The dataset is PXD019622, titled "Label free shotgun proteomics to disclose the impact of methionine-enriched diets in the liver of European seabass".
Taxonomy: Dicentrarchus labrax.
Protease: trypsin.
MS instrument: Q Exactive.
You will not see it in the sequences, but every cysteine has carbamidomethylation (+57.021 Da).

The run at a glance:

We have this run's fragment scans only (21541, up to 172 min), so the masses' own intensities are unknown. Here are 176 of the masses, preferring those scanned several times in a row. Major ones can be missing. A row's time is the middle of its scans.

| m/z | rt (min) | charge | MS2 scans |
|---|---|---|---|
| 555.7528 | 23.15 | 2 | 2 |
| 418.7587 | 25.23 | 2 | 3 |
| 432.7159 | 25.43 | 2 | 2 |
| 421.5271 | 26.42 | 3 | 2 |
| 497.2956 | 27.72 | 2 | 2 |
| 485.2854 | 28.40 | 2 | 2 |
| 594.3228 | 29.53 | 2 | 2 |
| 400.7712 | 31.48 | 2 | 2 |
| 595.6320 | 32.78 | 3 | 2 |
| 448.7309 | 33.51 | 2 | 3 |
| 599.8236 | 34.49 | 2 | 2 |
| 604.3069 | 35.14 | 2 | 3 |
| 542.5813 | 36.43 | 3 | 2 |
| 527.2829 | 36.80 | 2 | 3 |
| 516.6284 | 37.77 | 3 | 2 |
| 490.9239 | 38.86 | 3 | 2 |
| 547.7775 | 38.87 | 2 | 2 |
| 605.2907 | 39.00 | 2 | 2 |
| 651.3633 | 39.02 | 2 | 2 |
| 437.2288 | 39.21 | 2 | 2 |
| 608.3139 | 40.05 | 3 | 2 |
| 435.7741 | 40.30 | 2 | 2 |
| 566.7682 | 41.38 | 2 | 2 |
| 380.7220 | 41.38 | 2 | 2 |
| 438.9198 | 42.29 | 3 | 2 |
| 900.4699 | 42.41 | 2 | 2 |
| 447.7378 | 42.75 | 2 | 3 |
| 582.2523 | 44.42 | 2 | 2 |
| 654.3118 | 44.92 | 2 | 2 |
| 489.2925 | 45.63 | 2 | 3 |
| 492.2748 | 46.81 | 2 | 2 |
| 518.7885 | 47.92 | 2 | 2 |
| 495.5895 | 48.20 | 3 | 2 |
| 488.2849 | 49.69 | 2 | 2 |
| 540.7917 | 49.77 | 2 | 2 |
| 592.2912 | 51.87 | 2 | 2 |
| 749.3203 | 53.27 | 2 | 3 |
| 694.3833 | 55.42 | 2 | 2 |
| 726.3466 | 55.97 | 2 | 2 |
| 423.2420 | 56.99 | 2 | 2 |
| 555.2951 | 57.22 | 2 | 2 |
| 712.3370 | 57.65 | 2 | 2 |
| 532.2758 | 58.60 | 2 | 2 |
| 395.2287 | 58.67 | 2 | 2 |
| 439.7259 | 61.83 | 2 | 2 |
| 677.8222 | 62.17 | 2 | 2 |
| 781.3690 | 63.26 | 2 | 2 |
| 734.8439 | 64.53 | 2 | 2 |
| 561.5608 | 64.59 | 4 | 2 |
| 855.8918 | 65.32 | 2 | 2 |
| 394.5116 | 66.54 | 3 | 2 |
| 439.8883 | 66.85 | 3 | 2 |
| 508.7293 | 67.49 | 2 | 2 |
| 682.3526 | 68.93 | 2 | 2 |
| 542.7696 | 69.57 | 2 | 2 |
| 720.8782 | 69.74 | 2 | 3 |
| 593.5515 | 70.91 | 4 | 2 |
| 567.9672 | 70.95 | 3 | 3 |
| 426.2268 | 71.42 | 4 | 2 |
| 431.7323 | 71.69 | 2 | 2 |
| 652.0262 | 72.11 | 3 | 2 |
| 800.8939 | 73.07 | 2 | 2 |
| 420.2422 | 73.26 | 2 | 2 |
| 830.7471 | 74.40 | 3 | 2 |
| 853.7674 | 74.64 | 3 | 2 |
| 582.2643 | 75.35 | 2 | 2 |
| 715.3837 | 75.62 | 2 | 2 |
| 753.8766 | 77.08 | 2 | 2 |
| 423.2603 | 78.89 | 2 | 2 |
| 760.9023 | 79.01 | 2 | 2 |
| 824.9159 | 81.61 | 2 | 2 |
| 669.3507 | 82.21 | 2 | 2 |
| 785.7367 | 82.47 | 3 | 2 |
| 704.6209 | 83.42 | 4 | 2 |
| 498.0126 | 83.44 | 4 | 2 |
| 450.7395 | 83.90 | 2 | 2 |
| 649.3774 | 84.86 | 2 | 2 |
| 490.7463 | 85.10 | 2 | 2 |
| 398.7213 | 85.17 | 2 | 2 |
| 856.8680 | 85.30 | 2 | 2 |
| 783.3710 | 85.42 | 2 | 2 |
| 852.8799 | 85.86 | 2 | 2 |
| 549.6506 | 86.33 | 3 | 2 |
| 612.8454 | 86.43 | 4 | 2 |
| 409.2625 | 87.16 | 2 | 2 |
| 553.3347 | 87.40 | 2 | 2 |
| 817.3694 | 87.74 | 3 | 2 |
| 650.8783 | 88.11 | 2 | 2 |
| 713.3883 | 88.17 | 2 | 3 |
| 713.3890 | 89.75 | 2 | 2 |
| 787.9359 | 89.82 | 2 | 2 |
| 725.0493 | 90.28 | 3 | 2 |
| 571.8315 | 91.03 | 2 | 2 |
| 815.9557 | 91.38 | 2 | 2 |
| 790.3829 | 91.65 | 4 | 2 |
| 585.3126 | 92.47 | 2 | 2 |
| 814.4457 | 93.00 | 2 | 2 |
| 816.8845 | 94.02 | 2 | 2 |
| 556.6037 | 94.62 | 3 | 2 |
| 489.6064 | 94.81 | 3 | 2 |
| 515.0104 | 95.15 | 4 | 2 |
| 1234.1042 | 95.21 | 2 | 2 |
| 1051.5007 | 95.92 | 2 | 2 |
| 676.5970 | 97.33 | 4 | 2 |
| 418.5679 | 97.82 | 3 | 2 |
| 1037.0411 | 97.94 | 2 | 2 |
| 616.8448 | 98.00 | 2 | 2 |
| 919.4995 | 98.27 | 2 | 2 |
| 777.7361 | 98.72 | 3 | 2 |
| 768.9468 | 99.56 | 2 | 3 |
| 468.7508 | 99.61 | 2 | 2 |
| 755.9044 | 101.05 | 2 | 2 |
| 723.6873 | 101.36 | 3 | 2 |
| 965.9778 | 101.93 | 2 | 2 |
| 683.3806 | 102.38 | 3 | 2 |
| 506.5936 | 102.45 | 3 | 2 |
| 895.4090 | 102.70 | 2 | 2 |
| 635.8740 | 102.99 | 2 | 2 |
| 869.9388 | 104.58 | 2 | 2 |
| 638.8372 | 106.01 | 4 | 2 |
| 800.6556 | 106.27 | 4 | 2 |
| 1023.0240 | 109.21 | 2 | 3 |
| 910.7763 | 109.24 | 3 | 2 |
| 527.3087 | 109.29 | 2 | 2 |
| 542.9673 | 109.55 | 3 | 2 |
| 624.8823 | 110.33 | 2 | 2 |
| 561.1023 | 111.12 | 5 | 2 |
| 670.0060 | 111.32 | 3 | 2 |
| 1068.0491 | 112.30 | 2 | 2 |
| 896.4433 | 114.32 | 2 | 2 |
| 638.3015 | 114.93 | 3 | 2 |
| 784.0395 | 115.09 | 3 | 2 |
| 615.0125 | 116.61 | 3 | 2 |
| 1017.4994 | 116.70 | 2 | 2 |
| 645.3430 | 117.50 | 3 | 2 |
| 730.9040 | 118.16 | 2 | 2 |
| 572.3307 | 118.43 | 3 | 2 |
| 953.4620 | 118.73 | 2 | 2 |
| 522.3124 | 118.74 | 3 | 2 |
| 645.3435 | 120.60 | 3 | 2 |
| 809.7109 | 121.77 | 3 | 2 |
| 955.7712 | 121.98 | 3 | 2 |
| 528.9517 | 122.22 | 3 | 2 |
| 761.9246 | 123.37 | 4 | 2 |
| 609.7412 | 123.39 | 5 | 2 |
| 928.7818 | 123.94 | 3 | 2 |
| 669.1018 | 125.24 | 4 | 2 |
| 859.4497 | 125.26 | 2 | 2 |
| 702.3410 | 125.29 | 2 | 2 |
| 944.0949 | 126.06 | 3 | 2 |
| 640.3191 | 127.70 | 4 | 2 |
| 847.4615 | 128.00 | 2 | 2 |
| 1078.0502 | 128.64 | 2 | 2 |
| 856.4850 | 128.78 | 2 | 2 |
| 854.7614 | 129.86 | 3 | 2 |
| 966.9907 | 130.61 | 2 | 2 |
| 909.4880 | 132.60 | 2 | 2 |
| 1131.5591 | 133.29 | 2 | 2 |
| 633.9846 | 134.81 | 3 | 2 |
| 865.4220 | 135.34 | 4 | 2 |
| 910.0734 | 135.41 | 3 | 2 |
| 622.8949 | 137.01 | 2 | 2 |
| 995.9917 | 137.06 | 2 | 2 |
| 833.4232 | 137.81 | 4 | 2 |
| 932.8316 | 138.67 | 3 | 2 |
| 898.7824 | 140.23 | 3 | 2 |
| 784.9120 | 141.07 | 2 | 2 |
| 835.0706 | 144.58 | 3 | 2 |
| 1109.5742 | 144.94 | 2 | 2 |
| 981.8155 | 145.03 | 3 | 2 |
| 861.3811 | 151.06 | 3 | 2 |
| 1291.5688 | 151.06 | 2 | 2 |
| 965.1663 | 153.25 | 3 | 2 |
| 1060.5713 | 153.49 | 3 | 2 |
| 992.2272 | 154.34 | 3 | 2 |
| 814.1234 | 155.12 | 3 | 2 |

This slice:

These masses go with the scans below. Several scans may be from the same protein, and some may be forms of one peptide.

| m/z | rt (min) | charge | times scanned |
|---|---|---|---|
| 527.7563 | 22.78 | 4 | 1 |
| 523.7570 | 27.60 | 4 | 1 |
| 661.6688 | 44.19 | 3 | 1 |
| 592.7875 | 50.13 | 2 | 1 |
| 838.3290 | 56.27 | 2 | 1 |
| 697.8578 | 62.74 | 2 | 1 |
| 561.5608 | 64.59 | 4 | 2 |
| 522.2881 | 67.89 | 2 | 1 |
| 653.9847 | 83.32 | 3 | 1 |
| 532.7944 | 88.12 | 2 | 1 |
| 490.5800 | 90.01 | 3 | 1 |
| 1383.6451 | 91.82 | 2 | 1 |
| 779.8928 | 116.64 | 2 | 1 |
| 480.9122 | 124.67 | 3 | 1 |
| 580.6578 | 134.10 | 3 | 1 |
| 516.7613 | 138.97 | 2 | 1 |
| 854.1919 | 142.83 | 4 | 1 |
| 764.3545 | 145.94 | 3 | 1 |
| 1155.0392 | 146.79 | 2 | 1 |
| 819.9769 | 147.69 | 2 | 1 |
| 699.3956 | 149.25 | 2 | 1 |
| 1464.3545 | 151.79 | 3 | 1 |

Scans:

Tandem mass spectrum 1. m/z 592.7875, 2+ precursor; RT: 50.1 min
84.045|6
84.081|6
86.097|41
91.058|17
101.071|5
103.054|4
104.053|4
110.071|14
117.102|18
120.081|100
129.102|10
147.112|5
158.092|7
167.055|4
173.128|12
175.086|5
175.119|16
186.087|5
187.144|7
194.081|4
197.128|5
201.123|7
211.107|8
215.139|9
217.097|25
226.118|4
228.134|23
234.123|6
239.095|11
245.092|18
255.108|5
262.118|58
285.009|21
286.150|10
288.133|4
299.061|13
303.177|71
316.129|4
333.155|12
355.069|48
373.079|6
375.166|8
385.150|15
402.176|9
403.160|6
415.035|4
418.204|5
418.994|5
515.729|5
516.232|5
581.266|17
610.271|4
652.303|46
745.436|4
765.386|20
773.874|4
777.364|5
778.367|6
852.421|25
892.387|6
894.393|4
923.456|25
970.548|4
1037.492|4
Peaks accounted for:
- 175.119: y1
- 303.177: y2
- 418.204: y3
- 581.266: y4
- 652.303: y5
- 765.386: y6
- 852.421: y7
- 923.456: y8
- 1037.492: y9
- 262.118: b2
- 333.155: b3
- 158.092: y1-NH3
- 286.150: y2-NH3
- 245.092: b2-NH3
- 316.129: b3-NH3
- 402.176: b4-H2O
- 403.160: b4-NH3
- 234.123: a2
- 173.128: internal SI-CO
- 186.087: internal NA
- 201.123: internal SI
- 84.045: immonium Q-NH3
- 86.097: immonium L/I
- 101.071: immonium Q
- 120.081: immonium F
Matches:
  FNASIAYDQR [99%]
Source protein: Argininosuccinate lyase (A0A8C4GDS4)

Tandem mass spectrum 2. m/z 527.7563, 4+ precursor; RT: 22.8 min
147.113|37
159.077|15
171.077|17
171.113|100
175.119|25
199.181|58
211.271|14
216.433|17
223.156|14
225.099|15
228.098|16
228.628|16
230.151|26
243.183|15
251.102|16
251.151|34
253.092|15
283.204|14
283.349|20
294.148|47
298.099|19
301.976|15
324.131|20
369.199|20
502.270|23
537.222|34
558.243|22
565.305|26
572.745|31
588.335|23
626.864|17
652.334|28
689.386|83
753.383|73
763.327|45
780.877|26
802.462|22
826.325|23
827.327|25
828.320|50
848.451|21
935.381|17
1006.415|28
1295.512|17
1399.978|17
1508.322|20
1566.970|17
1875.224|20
Peaks accounted for:
- 147.113: y1
- 294.148: y2
- 565.305: y5
- 652.334: y6
- 753.383: y7
- 502.270: y9^2
- 171.113: b2
- 230.151: y2-CH4SO
- 588.335: y6-CH4SO
- 689.386: y7-CH4SO
- 848.451: y8-H2O
- 324.131: internal HAD
Matches:
  VAVNTHCHADHITSTGLM[Oxidation]K [90%]
Source protein: Persulfide dioxygenase ETHE1, mitochondrial (ethe1, A0A8P4KDW4)

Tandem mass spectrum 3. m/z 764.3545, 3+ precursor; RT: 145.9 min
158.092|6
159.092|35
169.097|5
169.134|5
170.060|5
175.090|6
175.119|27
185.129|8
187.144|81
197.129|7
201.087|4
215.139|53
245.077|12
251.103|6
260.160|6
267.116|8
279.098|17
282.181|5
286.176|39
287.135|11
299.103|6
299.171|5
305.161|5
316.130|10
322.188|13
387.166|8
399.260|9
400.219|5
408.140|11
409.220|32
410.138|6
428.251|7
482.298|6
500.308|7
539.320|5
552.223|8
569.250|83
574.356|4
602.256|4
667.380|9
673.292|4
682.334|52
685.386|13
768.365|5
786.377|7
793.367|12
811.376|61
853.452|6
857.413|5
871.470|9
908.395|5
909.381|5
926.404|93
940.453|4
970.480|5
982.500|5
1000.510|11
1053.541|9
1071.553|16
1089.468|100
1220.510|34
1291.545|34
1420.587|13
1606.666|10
Peaks accounted for:
- 175.119: y1
- 322.188: y2
- 409.220: y3
- 569.250: y4
- 682.334: y5
- 811.376: y6
- 926.404: y7
- 1089.468: y8
- 1220.510: y9
- 1291.545: y10
- 1420.587: y11
- 1606.666: y12
- 215.139: b2
- 286.176: b3
- 399.260: b4
- 500.308: b5
- 685.386: b7
- 871.470: b8
- 1000.510: b9
- 1071.553: b10
- 158.092: y1-NH3
- 305.161: y2-NH3
- 552.223: y4-NH3
- 793.367: y6-H2O
- 908.395: y7-H2O
- 909.381: y7-NH3
- 197.129: b2-H2O
- 482.298: b5-H2O
- 539.320: b6-H2O
- 667.380: b7-H2O
- 853.452: b8-H2O
- 982.500: b9-H2O
- 1053.541: b10-H2O
- 187.144: a2
- 185.129: internal LA
- 201.087: internal EA
- 245.077: internal DE
- 251.103: internal YD-CO
- 279.098: internal YD
- 287.135: internal TGQ
- 316.130: internal WE
- 387.166: internal WEA
- 400.219: internal LTGQ
- 408.140: internal YDE
- 410.138: internal MYD
- 159.092: immonium W
Matches:
  TLALTGQWEAMYDEICSFR [99%]
Source protein: Deoxyribose-phosphate aldolase (A0A8P4KMP5)

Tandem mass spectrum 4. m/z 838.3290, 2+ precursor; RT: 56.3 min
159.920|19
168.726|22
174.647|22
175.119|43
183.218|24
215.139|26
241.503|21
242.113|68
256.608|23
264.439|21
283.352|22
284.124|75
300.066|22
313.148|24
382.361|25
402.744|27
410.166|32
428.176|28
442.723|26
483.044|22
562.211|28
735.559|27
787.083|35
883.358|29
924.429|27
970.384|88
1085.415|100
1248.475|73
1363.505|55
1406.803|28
Peaks accounted for:
- 175.119: y1
- 883.358: y7
- 970.384: y8
- 1085.415: y9
- 1248.475: y10
- 1363.505: y11
- 242.113: b3
- 313.148: b4
- 428.176: b5
- 410.166: b5-H2O
- 284.124: internal PAD
- 562.211: internal PADYD
Matches:
  SGPADYDSCSGCMLR [99%]
Source protein: Heterogeneous nuclear ribonucleoprotein H3 (2H9) (A0A8C4ELJ3)

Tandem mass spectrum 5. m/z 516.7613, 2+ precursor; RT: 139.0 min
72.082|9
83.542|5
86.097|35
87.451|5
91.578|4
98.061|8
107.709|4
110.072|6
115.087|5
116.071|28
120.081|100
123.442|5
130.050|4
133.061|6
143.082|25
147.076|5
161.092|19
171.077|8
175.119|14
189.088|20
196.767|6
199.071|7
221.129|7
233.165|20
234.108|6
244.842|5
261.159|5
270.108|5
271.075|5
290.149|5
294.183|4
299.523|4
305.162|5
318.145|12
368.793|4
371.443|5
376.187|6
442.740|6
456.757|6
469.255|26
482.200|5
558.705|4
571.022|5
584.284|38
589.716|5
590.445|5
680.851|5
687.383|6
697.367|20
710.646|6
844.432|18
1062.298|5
Peaks accounted for:
- 175.119: y1
- 469.255: y3
- 584.284: y4
- 697.367: y5
- 844.432: y6
- 189.088: b2
- 305.162: y2-NH3
- 171.077: b2-H2O
- 318.145: b3-H2O
- 161.092: a2
- 233.165: internal FL-CO
- 261.159: internal FL
- 376.187: internal FLD
- 86.097: immonium L/I
- 120.081: immonium F
Matches:
  STFLDFFR [99%]
Source protein: Alanine--tRNA ligase (AARS, A0A8P4JY10)

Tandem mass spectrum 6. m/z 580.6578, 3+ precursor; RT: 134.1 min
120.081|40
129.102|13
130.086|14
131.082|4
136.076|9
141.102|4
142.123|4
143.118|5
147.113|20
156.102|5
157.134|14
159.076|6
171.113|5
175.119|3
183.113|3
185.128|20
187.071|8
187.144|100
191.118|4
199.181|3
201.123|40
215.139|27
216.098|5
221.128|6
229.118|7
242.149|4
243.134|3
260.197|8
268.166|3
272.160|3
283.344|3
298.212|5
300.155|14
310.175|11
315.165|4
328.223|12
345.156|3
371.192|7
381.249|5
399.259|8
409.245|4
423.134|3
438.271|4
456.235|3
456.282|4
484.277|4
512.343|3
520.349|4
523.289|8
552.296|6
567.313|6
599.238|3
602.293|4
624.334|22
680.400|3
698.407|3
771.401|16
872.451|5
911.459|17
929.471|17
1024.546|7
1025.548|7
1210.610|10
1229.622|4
Peaks accounted for:
- 147.113: y1
- 310.175: y2
- 409.245: y3
- 523.289: y4
- 624.334: y5
- 771.401: y6
- 872.451: y7
- 929.471: y8
- 215.139: b2
- 328.223: b3
- 399.259: b4
- 512.343: b5
- 698.407: b7
- 129.102: y1-H2O
- 130.086: y1-NH3
- 911.459: y8-H2O
- 456.235: y8-H2O^2
- 1024.546: y9-H2O
- 1210.610: y11-H2O
- 381.249: b4-H2O
- 680.400: b7-H2O
- 187.144: a2
- 131.082: internal GT-CO
- 143.118: internal IG-CO
- 157.134: internal LA-CO
- 159.076: internal GT
- 171.113: internal IG
- 185.128: internal LA
- 187.071: internal GE
- 216.098: internal TN
- 242.149: internal AIG
- 243.134: internal EL
- 272.160: internal LGT
- 298.212: internal ILA
- 300.155: internal IGE
- 315.165: internal TNV
- 371.192: internal AIGE
- 120.081: immonium F
- 136.076: immonium Y
- 1025.548: y9-H2O 13C
Matches:
  TILAIGELGTFTNVYK [99%]
Source protein: Deoxyribose-phosphate aldolase (A0A8P4KMP5)

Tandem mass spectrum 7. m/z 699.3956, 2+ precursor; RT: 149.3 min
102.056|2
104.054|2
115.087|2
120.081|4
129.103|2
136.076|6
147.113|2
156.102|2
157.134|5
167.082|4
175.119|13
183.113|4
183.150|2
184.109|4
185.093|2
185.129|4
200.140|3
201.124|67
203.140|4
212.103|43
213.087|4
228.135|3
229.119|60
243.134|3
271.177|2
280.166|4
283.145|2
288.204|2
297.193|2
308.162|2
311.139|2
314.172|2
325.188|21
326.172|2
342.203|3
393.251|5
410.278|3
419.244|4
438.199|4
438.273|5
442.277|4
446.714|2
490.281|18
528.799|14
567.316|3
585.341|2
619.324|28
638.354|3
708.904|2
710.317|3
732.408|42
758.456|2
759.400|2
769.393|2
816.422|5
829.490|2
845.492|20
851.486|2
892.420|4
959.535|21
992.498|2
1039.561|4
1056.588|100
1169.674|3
Peaks accounted for:
- 175.119: y1
- 288.204: y2
- 419.244: y3
- 490.281: y4
- 619.324: y5
- 732.408: y6
- 845.492: y7
- 959.535: y8
- 1056.588: y9
- 528.799: y9^2
- 1169.674: y10
- 585.341: y10^2
- 229.119: b2
- 342.203: b3
- 271.177: y2-NH3
- 1039.561: y9-NH3
- 201.124: a2
- 184.109: internal PN-CO
- 200.140: internal NI-CO
- 212.103: internal PN
- 228.135: internal NI
- 243.134: internal LE
- 314.172: internal LEA
- 325.188: internal IPN
- 438.273: internal IIPN
- 567.316: internal PNILE
- 638.354: internal PNILEA
- 102.056: immonium E
- 104.054: immonium M
Matches:
  DIIPNILEAMIR [99%]
Source protein: Mitochondrial import inner membrane translocase subunit TIM44 (A0A8C4GLB9)

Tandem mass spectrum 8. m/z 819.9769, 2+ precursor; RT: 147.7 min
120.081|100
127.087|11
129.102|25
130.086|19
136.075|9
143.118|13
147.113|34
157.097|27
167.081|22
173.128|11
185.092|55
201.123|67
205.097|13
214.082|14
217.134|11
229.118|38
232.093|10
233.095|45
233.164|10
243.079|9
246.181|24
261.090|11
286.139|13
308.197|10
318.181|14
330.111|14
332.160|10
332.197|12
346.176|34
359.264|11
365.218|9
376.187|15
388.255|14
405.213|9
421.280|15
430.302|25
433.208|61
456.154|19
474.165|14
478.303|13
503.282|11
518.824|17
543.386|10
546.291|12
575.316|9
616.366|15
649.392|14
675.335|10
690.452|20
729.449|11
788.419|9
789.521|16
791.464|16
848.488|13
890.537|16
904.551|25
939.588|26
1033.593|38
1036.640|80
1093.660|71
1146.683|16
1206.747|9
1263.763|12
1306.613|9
Peaks accounted for:
- 147.113: y1
- 246.181: y2
- 388.255: y4
- 503.282: y5
- 616.366: y6
- 729.449: y7
- 939.588: y9
- 1036.640: y10
- 518.824: y10^2
- 1093.660: y11
- 1206.747: y12
- 1263.763: y13
- 229.118: b2
- 376.187: b3
- 433.208: b4
- 546.291: b5
- 129.102: y1-H2O
- 130.086: y1-NH3
- 201.123: a2
- 405.213: a4
- 205.097: internal FG
- 308.197: internal PPL
- 318.181: internal IFG
- 365.218: internal LGPP
- 421.280: internal PPLI
- 649.392: internal PPLILD
- 120.081: immonium F
Matches:
  DIFGLGPPLILDAAVK [99%]
Source protein: Interferon-related developmental regulator 2 (ifrd2, A0A8C4IRT2)
Apparently also in the isolation window: EMSGSLEDVFLAIVK, 2+, precursor 819.43. Ions: b2 261.090, y3 359.264, y4 430.302, y5 543.386, y6 690.452, y7 789.521, y8 904.551, y9 1033.593, y10 1146.683

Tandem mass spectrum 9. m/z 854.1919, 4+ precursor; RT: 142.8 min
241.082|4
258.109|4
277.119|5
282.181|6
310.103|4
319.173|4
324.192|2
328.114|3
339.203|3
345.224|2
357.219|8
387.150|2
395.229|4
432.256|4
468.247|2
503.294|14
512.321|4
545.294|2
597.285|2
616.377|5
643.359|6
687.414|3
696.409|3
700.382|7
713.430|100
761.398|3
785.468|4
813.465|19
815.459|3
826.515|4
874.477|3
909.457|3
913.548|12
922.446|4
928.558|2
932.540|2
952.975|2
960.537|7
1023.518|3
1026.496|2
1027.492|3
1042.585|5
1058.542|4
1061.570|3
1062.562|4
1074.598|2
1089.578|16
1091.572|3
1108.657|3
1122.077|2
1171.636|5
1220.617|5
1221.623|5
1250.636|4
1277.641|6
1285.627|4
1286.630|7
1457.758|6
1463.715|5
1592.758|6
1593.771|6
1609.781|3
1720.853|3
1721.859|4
Peaks accounted for:
- 319.173: y3
- 432.256: y4
- 503.294: y5
- 616.377: y6
- 713.430: y7
- 357.219: y7^2
- 826.515: y8
- 913.548: y9
- 1042.585: y10
- 1171.636: y11
- 512.321: b4
- 643.359: b5
- 700.382: b6
- 813.465: b7
- 960.537: b8
- 1089.578: b9
- 545.294: b9^2
- 1220.617: b10
- 1277.641: b11
- 1463.715: b12
- 1592.758: b13
- 1720.853: b14
- 909.457: b15^2
- 952.975: b16^2
- 1122.077: b19^2
- 696.409: y7-NH3
- 1285.627: b22-H2O^2
- 785.468: a7
- 932.540: a8
- 258.109: internal QE
- 277.119: internal FE
- 282.181: internal PIA
- 339.203: internal PIQ
- 387.150: internal QEE
- 395.229: internal PSPI
- 468.247: internal PIQE
- 597.285: internal PIQEE
- 1221.623: b10 13C
- 1593.771: b13 13C
- 1721.859: b14 13C
Matches:
  RELLMGIFEMGWEKPSPIQEESIPIALSGR [99%]
Source protein: RNA helicase (A0A8C4E7A0)

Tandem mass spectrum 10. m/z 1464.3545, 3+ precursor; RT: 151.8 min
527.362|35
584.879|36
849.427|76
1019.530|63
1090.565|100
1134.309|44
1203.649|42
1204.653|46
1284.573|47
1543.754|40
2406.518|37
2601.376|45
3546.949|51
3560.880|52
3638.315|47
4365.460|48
Peaks accounted for:
- 849.427: y8
- 1019.530: y10
- 1090.565: y11
- 1203.649: y12
- 1284.573: b11
- 1204.653: y12 13C
Matches:
  YLGQEEAQHIDEELFSEYGFSVDQLMELAGLSCATAIAR [60%]
  another sequence or form [40%]
Source protein: NAD(P)H-hydrate epimerase (APOA1BP, A0A8C4ER03), if the peptide is right

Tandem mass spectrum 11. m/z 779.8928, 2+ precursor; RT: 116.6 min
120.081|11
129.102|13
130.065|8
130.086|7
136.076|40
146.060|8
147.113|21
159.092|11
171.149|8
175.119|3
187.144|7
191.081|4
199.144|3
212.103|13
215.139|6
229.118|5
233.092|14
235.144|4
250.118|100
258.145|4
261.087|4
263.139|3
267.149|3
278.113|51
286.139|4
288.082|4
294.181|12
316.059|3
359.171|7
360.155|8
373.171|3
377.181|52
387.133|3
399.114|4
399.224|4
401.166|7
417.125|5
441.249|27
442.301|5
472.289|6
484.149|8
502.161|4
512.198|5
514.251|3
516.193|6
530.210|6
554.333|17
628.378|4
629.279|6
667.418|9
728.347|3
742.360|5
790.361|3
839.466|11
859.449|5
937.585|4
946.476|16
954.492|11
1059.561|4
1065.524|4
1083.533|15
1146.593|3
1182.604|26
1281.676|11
Peaks accounted for:
- 147.113: y1
- 294.181: y2
- 441.249: y3
- 554.333: y4
- 667.418: y5
- 839.466: y7
- 954.492: y8
- 1083.533: y9
- 1182.604: y10
- 1281.676: y11
- 278.113: b2
- 377.181: b3
- 129.102: y1-H2O
- 130.086: y1-NH3
- 1065.524: y9-H2O
- 261.087: b2-NH3
- 359.171: b3-H2O
- 360.155: b3-NH3
- 250.118: a2
- 171.149: internal VV-CO
- 199.144: internal VV
- 229.118: internal VE
- 235.144: internal YV-CO
- 263.139: internal YV
- 286.139: internal GDI
- 288.082: internal DGD
- 399.224: internal GDII
- 401.166: internal VEDG
- 417.125: internal EDGD
- 120.081: immonium F
- 136.076: immonium Y
Matches:
  NYVVEDGDIIFFK [99%]
Source protein: Obg like ATPase 1 (A0A8C4EGE8)

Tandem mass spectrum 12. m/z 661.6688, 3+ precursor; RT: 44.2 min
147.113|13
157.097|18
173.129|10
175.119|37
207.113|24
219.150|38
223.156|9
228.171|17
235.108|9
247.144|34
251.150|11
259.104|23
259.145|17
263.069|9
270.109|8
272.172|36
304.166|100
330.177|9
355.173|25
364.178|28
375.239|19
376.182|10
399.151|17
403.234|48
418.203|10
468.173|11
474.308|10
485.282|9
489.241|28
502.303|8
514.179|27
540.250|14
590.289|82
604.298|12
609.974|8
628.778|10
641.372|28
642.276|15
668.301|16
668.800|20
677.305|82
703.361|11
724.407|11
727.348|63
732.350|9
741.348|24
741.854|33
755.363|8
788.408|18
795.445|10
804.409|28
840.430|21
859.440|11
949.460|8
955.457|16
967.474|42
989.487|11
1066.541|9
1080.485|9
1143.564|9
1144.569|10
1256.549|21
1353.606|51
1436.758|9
Peaks accounted for:
- 175.119: y1
- 418.203: y3
- 489.241: y4
- 590.289: y5
- 727.348: y6
- 364.178: y6^2
- 840.430: y7
- 955.457: y8
- 1256.549: y11
- 628.778: y11^2
- 1353.606: y12
- 677.305: y12^2
- 741.348: y13^2
- 157.097: b2
- 304.166: b3
- 403.234: b4
- 502.303: b5
- 1143.564: b11
- 355.173: y6-H2O^2
- 668.301: y12-H2O^2
- 732.350: y13-H2O^2
- 375.239: a4
- 474.308: a5
- 219.150: internal VF-CO
- 223.156: internal IH-CO
- 228.171: internal VK
- 247.144: internal VF
- 251.150: internal IH
- 270.109: internal PGD
- 399.151: internal PGDE
- 514.179: internal PGDED
- 668.800: y12-H2O^2 13C
- 741.854: y13^2 13C
- 1144.569: b11 13C
Matches:
  GVFVVKPGDEDIHTANER [99%]
Source protein: Argininosuccinate lyase (A0A8C4GDS4)

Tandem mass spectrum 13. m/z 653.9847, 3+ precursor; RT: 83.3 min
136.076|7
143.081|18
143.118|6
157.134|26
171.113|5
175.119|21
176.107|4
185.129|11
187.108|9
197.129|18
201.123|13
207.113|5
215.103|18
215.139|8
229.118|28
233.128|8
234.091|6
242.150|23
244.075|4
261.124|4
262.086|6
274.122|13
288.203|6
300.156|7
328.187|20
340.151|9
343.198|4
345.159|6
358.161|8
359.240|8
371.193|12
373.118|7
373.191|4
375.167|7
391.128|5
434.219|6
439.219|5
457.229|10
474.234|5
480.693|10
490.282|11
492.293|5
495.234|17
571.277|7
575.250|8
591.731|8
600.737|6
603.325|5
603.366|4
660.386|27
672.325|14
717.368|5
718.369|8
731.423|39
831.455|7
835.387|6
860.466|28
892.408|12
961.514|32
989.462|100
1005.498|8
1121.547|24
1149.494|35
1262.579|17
Peaks accounted for:
- 175.119: y1
- 434.219: y3
- 571.277: y4
- 672.325: y5
- 835.387: y6
- 892.408: y7
- 989.462: y8
- 495.234: y8^2
- 1149.494: y9
- 575.250: y9^2
- 1262.579: y10
- 143.081: b2
- 242.150: b3
- 371.193: b4
- 343.198: a4
- 300.156: internal AVE
- 328.187: internal IDV
- 340.151: internal EID-H2O
- 358.161: internal EID
- 373.191: internal VLC
- 457.229: internal VEID
- 136.076: immonium Y
Matches:
  AAVEIDVLCPGYTHMQR [99%]
Source protein: Argininosuccinate lyase (A0A8C4GDS4)
Apparently also in the isolation window: AICTEAGLMALR, 2+, precursor 653.34. Ions: b2 185.129, y2 288.203, b3 345.159, y3 359.240, y4 490.282, y5 603.366, y6 660.386, y7 731.423, y8 860.466, y9 961.514, y10 1121.547

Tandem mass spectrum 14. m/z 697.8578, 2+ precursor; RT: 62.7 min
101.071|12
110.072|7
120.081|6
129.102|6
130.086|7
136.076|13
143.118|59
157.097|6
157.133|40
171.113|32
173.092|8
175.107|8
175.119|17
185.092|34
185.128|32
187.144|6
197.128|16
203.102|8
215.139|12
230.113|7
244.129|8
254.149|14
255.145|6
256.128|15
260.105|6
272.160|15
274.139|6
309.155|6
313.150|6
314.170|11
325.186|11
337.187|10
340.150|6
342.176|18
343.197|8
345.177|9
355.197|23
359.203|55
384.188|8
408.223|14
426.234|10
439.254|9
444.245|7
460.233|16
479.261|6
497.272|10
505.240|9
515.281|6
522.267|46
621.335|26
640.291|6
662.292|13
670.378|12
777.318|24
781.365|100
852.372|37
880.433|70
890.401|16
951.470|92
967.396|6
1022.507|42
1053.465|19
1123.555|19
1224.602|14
Peaks accounted for:
- 175.119: y1
- 359.203: y3
- 522.267: y4
- 621.335: y5
- 781.365: y6
- 880.433: y7
- 951.470: y8
- 1022.507: y9
- 1123.555: y10
- 1224.602: y11
- 171.113: b2
- 272.160: b3
- 444.245: b5
- 515.281: b6
- 342.176: y3-NH3
- 505.240: y4-NH3
- 254.149: b3-H2O
- 355.197: b4-H2O
- 426.234: b5-H2O
- 497.272: b6-H2O
- 143.118: a2
- 157.097: internal PS-CO
- 173.092: internal TA
- 175.107: internal TT-CO
- 185.092: internal PS
- 187.144: internal IT-CO
- 197.128: internal IT-H2O
- 203.102: internal TT
- 215.139: internal IT
- 244.129: internal TAA
- 256.128: internal TTA-H2O
- 260.105: internal VC
- 274.139: internal TTA
- 343.197: internal TAAV
- 345.177: internal TTAA
- 136.076: immonium Y
Matches:
  GITTAAVCVYPSR [99%]
Source protein: Deoxyribose-phosphate aldolase (A0A8P4KMP5)
Apparently also in the isolation window: ALELDPDNDTYK, 2+, precursor 697.33. Ions: b2 185.128, b3 314.170, y5 640.291, y7 852.372, y8 967.396

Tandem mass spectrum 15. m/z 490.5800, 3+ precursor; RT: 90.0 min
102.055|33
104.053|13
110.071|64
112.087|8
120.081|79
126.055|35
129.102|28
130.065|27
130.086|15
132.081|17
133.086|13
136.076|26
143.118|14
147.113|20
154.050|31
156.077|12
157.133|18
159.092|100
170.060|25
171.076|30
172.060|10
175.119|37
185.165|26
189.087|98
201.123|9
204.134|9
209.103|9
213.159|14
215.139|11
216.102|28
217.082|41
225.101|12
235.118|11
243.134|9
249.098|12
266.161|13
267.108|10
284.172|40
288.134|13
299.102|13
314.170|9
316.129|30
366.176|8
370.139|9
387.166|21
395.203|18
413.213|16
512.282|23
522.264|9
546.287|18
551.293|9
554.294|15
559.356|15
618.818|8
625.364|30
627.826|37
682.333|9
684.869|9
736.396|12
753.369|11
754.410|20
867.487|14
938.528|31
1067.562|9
Peaks accounted for:
- 147.113: y1
- 284.172: y2
- 413.213: y3
- 512.282: y4
- 625.364: y5
- 754.410: y6
- 867.487: y7
- 938.528: y8
- 1067.562: y9
- 217.082: b2
- 129.102: y1-H2O
- 130.086: y1-NH3
- 266.161: y2-H2O
- 395.203: y3-H2O
- 736.396: y6-H2O
- 618.818: y10-NH3^2
- 189.087: a2
- 314.170: internal EAL
- 366.176: internal VEH
- 387.166: internal WEA
- 102.055: immonium E
- 110.071: immonium H
- 159.092: immonium W
Matches:
  SEWEALEIVEHK [99%]
Source protein: ER membrane protein complex subunit 3 (LOC127377869, A0A8P4KSI0)

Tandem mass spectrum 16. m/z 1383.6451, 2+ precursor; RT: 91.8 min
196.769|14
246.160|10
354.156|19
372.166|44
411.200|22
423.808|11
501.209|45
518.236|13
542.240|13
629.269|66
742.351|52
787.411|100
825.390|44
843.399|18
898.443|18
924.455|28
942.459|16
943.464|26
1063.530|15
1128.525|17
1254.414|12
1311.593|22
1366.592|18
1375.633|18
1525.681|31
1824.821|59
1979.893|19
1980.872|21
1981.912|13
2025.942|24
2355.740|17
Peaks accounted for:
- 787.411: y7
- 1063.530: y9
- 1525.681: y13
- 1824.821: y16
- 372.166: b3
- 501.209: b4
- 629.269: b5
- 742.351: b6
- 843.399: b7
- 942.459: b8
- 1128.525: b10
- 1979.893: b17
- 898.443: y8-H2O
- 354.156: b3-H2O
- 825.390: b7-H2O
- 924.455: b8-H2O
- 411.200: internal PANQ
- 542.240: internal PANQM
Matches:
  AYHEQLTVGEITNSCFEPANQMVK [90%]
Source protein: Tubulin alpha chain (LOC127378933, A0A8C4IV72)

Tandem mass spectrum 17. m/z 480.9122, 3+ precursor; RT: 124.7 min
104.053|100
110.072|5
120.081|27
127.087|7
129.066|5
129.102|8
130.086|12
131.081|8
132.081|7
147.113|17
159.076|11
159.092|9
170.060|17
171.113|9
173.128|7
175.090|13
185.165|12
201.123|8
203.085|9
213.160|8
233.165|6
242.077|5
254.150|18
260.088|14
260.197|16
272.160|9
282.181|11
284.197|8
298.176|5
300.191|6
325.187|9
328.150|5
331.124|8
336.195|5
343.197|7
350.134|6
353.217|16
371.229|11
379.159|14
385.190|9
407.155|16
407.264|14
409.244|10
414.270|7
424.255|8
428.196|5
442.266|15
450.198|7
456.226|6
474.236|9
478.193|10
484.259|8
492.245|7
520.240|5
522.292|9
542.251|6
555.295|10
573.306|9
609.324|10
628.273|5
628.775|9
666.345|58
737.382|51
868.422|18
Peaks accounted for:
- 147.113: y1
- 260.197: y2
- 407.264: y3
- 522.292: y4
- 609.324: y5
- 666.345: y6
- 737.382: y7
- 868.422: y8
- 159.076: b2
- 272.160: b3
- 371.229: b4
- 442.266: b5
- 573.306: b6
- 129.102: y1-H2O
- 130.086: y1-NH3
- 254.150: b3-H2O
- 353.217: b4-H2O
- 424.255: b5-H2O
- 555.295: b6-H2O
- 131.081: a2
- 414.270: a5
- 129.066: internal AG
- 171.113: internal VA
- 173.128: internal SL-CO
- 175.090: internal AM-CO
- 185.165: internal LV-CO
- 201.123: internal SL
- 203.085: internal AM
- 213.160: internal LV
- 242.077: internal GSD-H2O
- 260.088: internal GSD
- 282.181: internal SLV-H2O
- 284.197: internal LVA
- 300.191: internal SLV
- 331.124: internal AGSD
- 350.134: internal SDF
- 407.155: internal GSDF
- 104.053: immonium M
- 120.081: immonium F
Matches:
  ASLVAMMAGSDFIK [99%]
Source protein: Deoxyribose-phosphate aldolase (A0A8P4KMP5)

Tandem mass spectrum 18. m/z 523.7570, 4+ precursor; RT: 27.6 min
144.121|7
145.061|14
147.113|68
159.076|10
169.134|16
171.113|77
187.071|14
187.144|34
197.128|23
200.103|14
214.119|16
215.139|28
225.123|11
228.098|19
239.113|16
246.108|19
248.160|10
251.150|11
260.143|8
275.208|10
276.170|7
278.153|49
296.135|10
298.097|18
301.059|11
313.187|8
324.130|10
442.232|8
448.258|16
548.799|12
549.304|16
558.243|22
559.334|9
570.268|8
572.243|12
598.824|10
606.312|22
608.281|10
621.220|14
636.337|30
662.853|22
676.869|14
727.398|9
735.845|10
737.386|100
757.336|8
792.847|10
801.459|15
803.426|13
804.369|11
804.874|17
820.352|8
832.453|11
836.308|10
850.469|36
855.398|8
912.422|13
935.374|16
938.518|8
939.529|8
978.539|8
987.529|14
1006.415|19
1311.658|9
Compared with scan 2, the neutral mass is about 16.00 Da lighter. Recurring here: scan 2's b2 and y1. Moved by the same mass: scan 2's y2 to 278.153, y5 to 549.304, y6 to 636.337, y7 to 737.386.
Peaks accounted for:
- 147.113: y1
- 278.153: y2
- 448.258: y4
- 549.304: y5
- 636.337: y6
- 737.386: y7
- 850.469: y8
- 987.529: y9
- 735.845: y13^2
- 804.369: y14^2
- 570.268: y15^3
- 608.281: y16^3
- 171.113: b2
- 260.143: y2-H2O
- 832.453: y8-H2O
- 159.076: internal TG
- 187.071: internal AD
- 187.144: internal IT-CO
- 197.128: internal IT-H2O
- 214.119: internal VN
- 215.139: internal IT
- 228.098: internal STG-H2O
- 239.113: internal TH
- 246.108: internal STG
- 251.150: internal HI
- 298.097: internal HC
- 324.130: internal HAD
- 804.874: y14^2 13C
Matches:
  VAVNTHCHADHITSTGLMK [99%]
Source protein: Persulfide dioxygenase ETHE1, mitochondrial (ethe1, A0A8P4KDW4)

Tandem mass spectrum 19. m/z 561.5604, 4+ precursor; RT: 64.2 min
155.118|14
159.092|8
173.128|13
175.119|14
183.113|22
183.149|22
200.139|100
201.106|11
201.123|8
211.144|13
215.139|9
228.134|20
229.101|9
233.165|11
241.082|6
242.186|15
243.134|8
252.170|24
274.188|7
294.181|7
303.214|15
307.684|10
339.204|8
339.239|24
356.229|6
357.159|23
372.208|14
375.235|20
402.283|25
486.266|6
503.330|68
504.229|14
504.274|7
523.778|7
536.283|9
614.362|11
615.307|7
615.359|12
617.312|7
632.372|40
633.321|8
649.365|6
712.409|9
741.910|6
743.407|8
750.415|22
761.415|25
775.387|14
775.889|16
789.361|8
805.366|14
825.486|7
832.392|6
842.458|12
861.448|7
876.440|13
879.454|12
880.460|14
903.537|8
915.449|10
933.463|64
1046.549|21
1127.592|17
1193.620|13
Peaks accounted for: none made
Matches: unidentified

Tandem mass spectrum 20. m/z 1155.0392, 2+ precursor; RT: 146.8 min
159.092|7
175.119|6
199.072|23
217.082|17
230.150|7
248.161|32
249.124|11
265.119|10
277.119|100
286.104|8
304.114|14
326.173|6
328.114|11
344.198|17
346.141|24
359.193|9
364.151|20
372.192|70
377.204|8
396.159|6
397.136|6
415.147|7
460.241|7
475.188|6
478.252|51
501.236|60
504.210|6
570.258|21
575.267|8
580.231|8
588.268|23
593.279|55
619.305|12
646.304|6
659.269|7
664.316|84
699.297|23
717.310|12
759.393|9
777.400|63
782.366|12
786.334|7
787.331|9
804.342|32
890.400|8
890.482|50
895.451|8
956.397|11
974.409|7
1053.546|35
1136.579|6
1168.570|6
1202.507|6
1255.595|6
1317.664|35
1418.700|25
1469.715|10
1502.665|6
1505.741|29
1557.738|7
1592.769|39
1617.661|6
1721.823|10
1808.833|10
Peaks accounted for:
- 248.161: y2
- 377.204: y3
- 478.252: y4
- 593.279: y5
- 664.316: y6
- 777.400: y7
- 890.482: y8
- 1053.546: y9
- 1317.664: y11
- 1418.700: y12
- 1505.741: y13
- 1592.769: y14
- 1721.823: y15
- 1808.833: y16
- 372.192: b3
- 501.236: b4
- 588.268: b5
- 717.310: b6
- 804.342: b7
- 230.150: y2-H2O
- 359.193: y3-H2O
- 460.241: y4-H2O
- 575.267: y5-H2O
- 646.304: y6-H2O
- 759.393: y7-H2O
- 1136.579: y10-H2O
- 570.258: b5-H2O
- 699.297: b6-H2O
- 786.334: b7-H2O
- 974.409: b9-H2O
- 344.198: a3
- 199.072: internal ES-H2O
- 217.082: internal ES
- 249.124: internal FE-CO
- 265.119: internal TY
- 277.119: internal FE
- 286.104: internal SES-H2O
- 304.114: internal SES
- 346.141: internal FES-H2O
- 364.151: internal FES
Matches:
  [Gln->pyro-Glu]-QLFESESSTYTYLLADTETK [99%]
Source protein: Persulfide dioxygenase ETHE1, mitochondrial (ethe1, A0A8P4KDW4)

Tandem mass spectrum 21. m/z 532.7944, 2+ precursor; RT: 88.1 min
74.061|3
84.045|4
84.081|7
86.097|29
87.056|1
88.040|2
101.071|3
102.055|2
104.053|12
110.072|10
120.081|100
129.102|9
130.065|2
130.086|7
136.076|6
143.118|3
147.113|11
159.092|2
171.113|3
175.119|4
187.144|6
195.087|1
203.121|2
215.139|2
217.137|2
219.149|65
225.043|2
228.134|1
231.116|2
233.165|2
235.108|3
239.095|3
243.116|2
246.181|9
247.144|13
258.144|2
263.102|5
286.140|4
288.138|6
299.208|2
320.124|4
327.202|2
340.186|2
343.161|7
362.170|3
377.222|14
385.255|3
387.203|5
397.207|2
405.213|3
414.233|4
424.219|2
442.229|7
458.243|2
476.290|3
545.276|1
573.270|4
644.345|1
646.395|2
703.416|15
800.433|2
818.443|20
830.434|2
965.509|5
Peaks accounted for:
- 147.113: y1
- 818.443: y7
- 965.509: y8
- 247.144: b2
- 129.102: y1-H2O
- 130.086: y1-NH3
- 800.433: y7-H2O
- 219.149: a2
- 187.144: internal TL-CO
- 215.139: internal TL
- 74.061: immonium T
- 84.081: immonium K-NH3
- 86.097: immonium L/I
- 120.081: immonium F
Matches:
  VFTLCSLPK [25%]
  another sequence or form [75%]
Source protein: A-kinase anchor protein 13 (A0A8P4K995), if the peptide is right

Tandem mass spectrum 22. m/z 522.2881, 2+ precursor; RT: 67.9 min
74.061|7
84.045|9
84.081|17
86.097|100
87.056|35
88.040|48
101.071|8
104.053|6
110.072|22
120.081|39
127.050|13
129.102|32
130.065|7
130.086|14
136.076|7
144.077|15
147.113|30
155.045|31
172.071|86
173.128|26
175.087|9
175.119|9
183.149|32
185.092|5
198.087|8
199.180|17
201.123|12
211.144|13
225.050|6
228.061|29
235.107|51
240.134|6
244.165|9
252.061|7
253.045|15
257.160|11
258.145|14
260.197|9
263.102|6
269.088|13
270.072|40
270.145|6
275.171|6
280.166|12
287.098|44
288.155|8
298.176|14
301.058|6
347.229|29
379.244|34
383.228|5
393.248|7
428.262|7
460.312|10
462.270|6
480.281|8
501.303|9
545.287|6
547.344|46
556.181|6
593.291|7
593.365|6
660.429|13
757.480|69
Peaks accounted for:
- 147.113: y1
- 260.197: y2
- 347.229: y3
- 460.312: y4
- 547.344: y5
- 660.429: y6
- 757.480: y7
- 379.244: y7^2
- 172.071: b2
- 287.098: b3
- 129.102: y1-H2O
- 130.086: y1-NH3
- 155.045: b2-NH3
- 269.088: b3-H2O
- 270.072: b3-NH3
- 87.056: a1
- 144.077: a2
- 173.128: internal IS-CO
- 183.149: internal PI-CO
- 201.123: internal IS
- 211.144: internal PI
- 270.145: internal SIS-H2O
- 280.166: internal PIS-H2O
- 288.155: internal SIS
- 298.176: internal PIS
- 84.081: immonium K-NH3
- 86.097: immonium L/I
- 88.040: immonium D
Matches:
  NGDPISISLK [99%]
Source protein: Coronin (coro1ca, A0A8P4KB27)

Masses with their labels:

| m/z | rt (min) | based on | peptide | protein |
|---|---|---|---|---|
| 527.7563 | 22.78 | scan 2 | VAVNTHCHADHITSTGLM[Oxidation]K | ethe1 |
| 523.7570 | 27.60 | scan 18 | VAVNTHCHADHITSTGLMK | ethe1 |
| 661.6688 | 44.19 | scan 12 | GVFVVKPGDEDIHTANER | Argininosuccinate lyase (A0A8C4GDS4) |
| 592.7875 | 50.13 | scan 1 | FNASIAYDQR | Argininosuccinate lyase (A0A8C4GDS4) |
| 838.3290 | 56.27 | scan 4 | SGPADYDSCSGCMLR | Heterogeneous nuclear ribonucleoprotein H3 (2H9) (A0A8C4ELJ3) |
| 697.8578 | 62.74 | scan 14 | GITTAAVCVYPSR | Deoxyribose-phosphate aldolase (A0A8P4KMP5) |
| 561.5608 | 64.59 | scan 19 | unknown | - |
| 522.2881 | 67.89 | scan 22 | NGDPISISLK | coro1ca |
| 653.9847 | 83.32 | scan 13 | AAVEIDVLCPGYTHMQR | Argininosuccinate lyase (A0A8C4GDS4) |
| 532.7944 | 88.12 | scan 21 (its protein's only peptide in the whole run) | VFTLCSLPK (only a guess) | A-kinase anchor protein 13 (A0A8P4K995), if the peptide is right (rests on one peptide) |
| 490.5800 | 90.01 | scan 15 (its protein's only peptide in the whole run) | SEWEALEIVEHK | ER membrane protein complex subunit 3 (A0A8P4KSI0) (rests on one peptide) |
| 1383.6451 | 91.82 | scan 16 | AYHEQLTVGEITNSCFEPANQMVK | Tubulin alpha chain (A0A8C4IV72) |
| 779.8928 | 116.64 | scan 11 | NYVVEDGDIIFFK | Obg like ATPase 1 (A0A8C4EGE8) |
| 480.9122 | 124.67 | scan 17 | ASLVAMMAGSDFIK | Deoxyribose-phosphate aldolase (A0A8P4KMP5) |
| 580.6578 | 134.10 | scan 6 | TILAIGELGTFTNVYK | Deoxyribose-phosphate aldolase (A0A8P4KMP5) |
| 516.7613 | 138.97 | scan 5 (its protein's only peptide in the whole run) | STFLDFFR | AARS (rests on one peptide) |
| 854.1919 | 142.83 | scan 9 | RELLMGIFEMGWEKPSPIQEESIPIALSGR | RNA helicase (A0A8C4E7A0) |
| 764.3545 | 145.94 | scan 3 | TLALTGQWEAMYDEICSFR | Deoxyribose-phosphate aldolase (A0A8P4KMP5) |
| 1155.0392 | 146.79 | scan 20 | [Gln->pyro-Glu]-QLFESESSTYTYLLADTETK | ethe1 |
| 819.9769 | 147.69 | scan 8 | DIFGLGPPLILDAAVK | ifrd2 |
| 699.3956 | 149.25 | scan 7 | DIIPNILEAMIR | Mitochondrial import inner membrane translocase subunit TIM44 (A0A8C4GLB9) |
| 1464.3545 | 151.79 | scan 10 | YLGQEEAQHIDEELFSEYGFSVDQLMELAGLSCATAIAR (uncertain) | APOA1BP, if the peptide is right |

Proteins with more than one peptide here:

- Scans 1, 12 and 13: 3 peptides of Argininosuccinate lyase (A0A8C4GDS4). These scans cover residues 26-35, 79-96 and 149-165 of its 466 residues.
- Scans 2, 18 and 20: 2 peptides of Persulfide dioxygenase ETHE1, mitochondrial (ethe1, A0A8P4KDW4). These scans cover residues 70-89 and 117-135 of its 295 residues.
- Scans 3, 6, 14 and 17: 4 peptides of Deoxyribose-phosphate aldolase (A0A8P4KMP5). These scans cover residues 112-124, 180-198 and 208-237 of its 337 residues.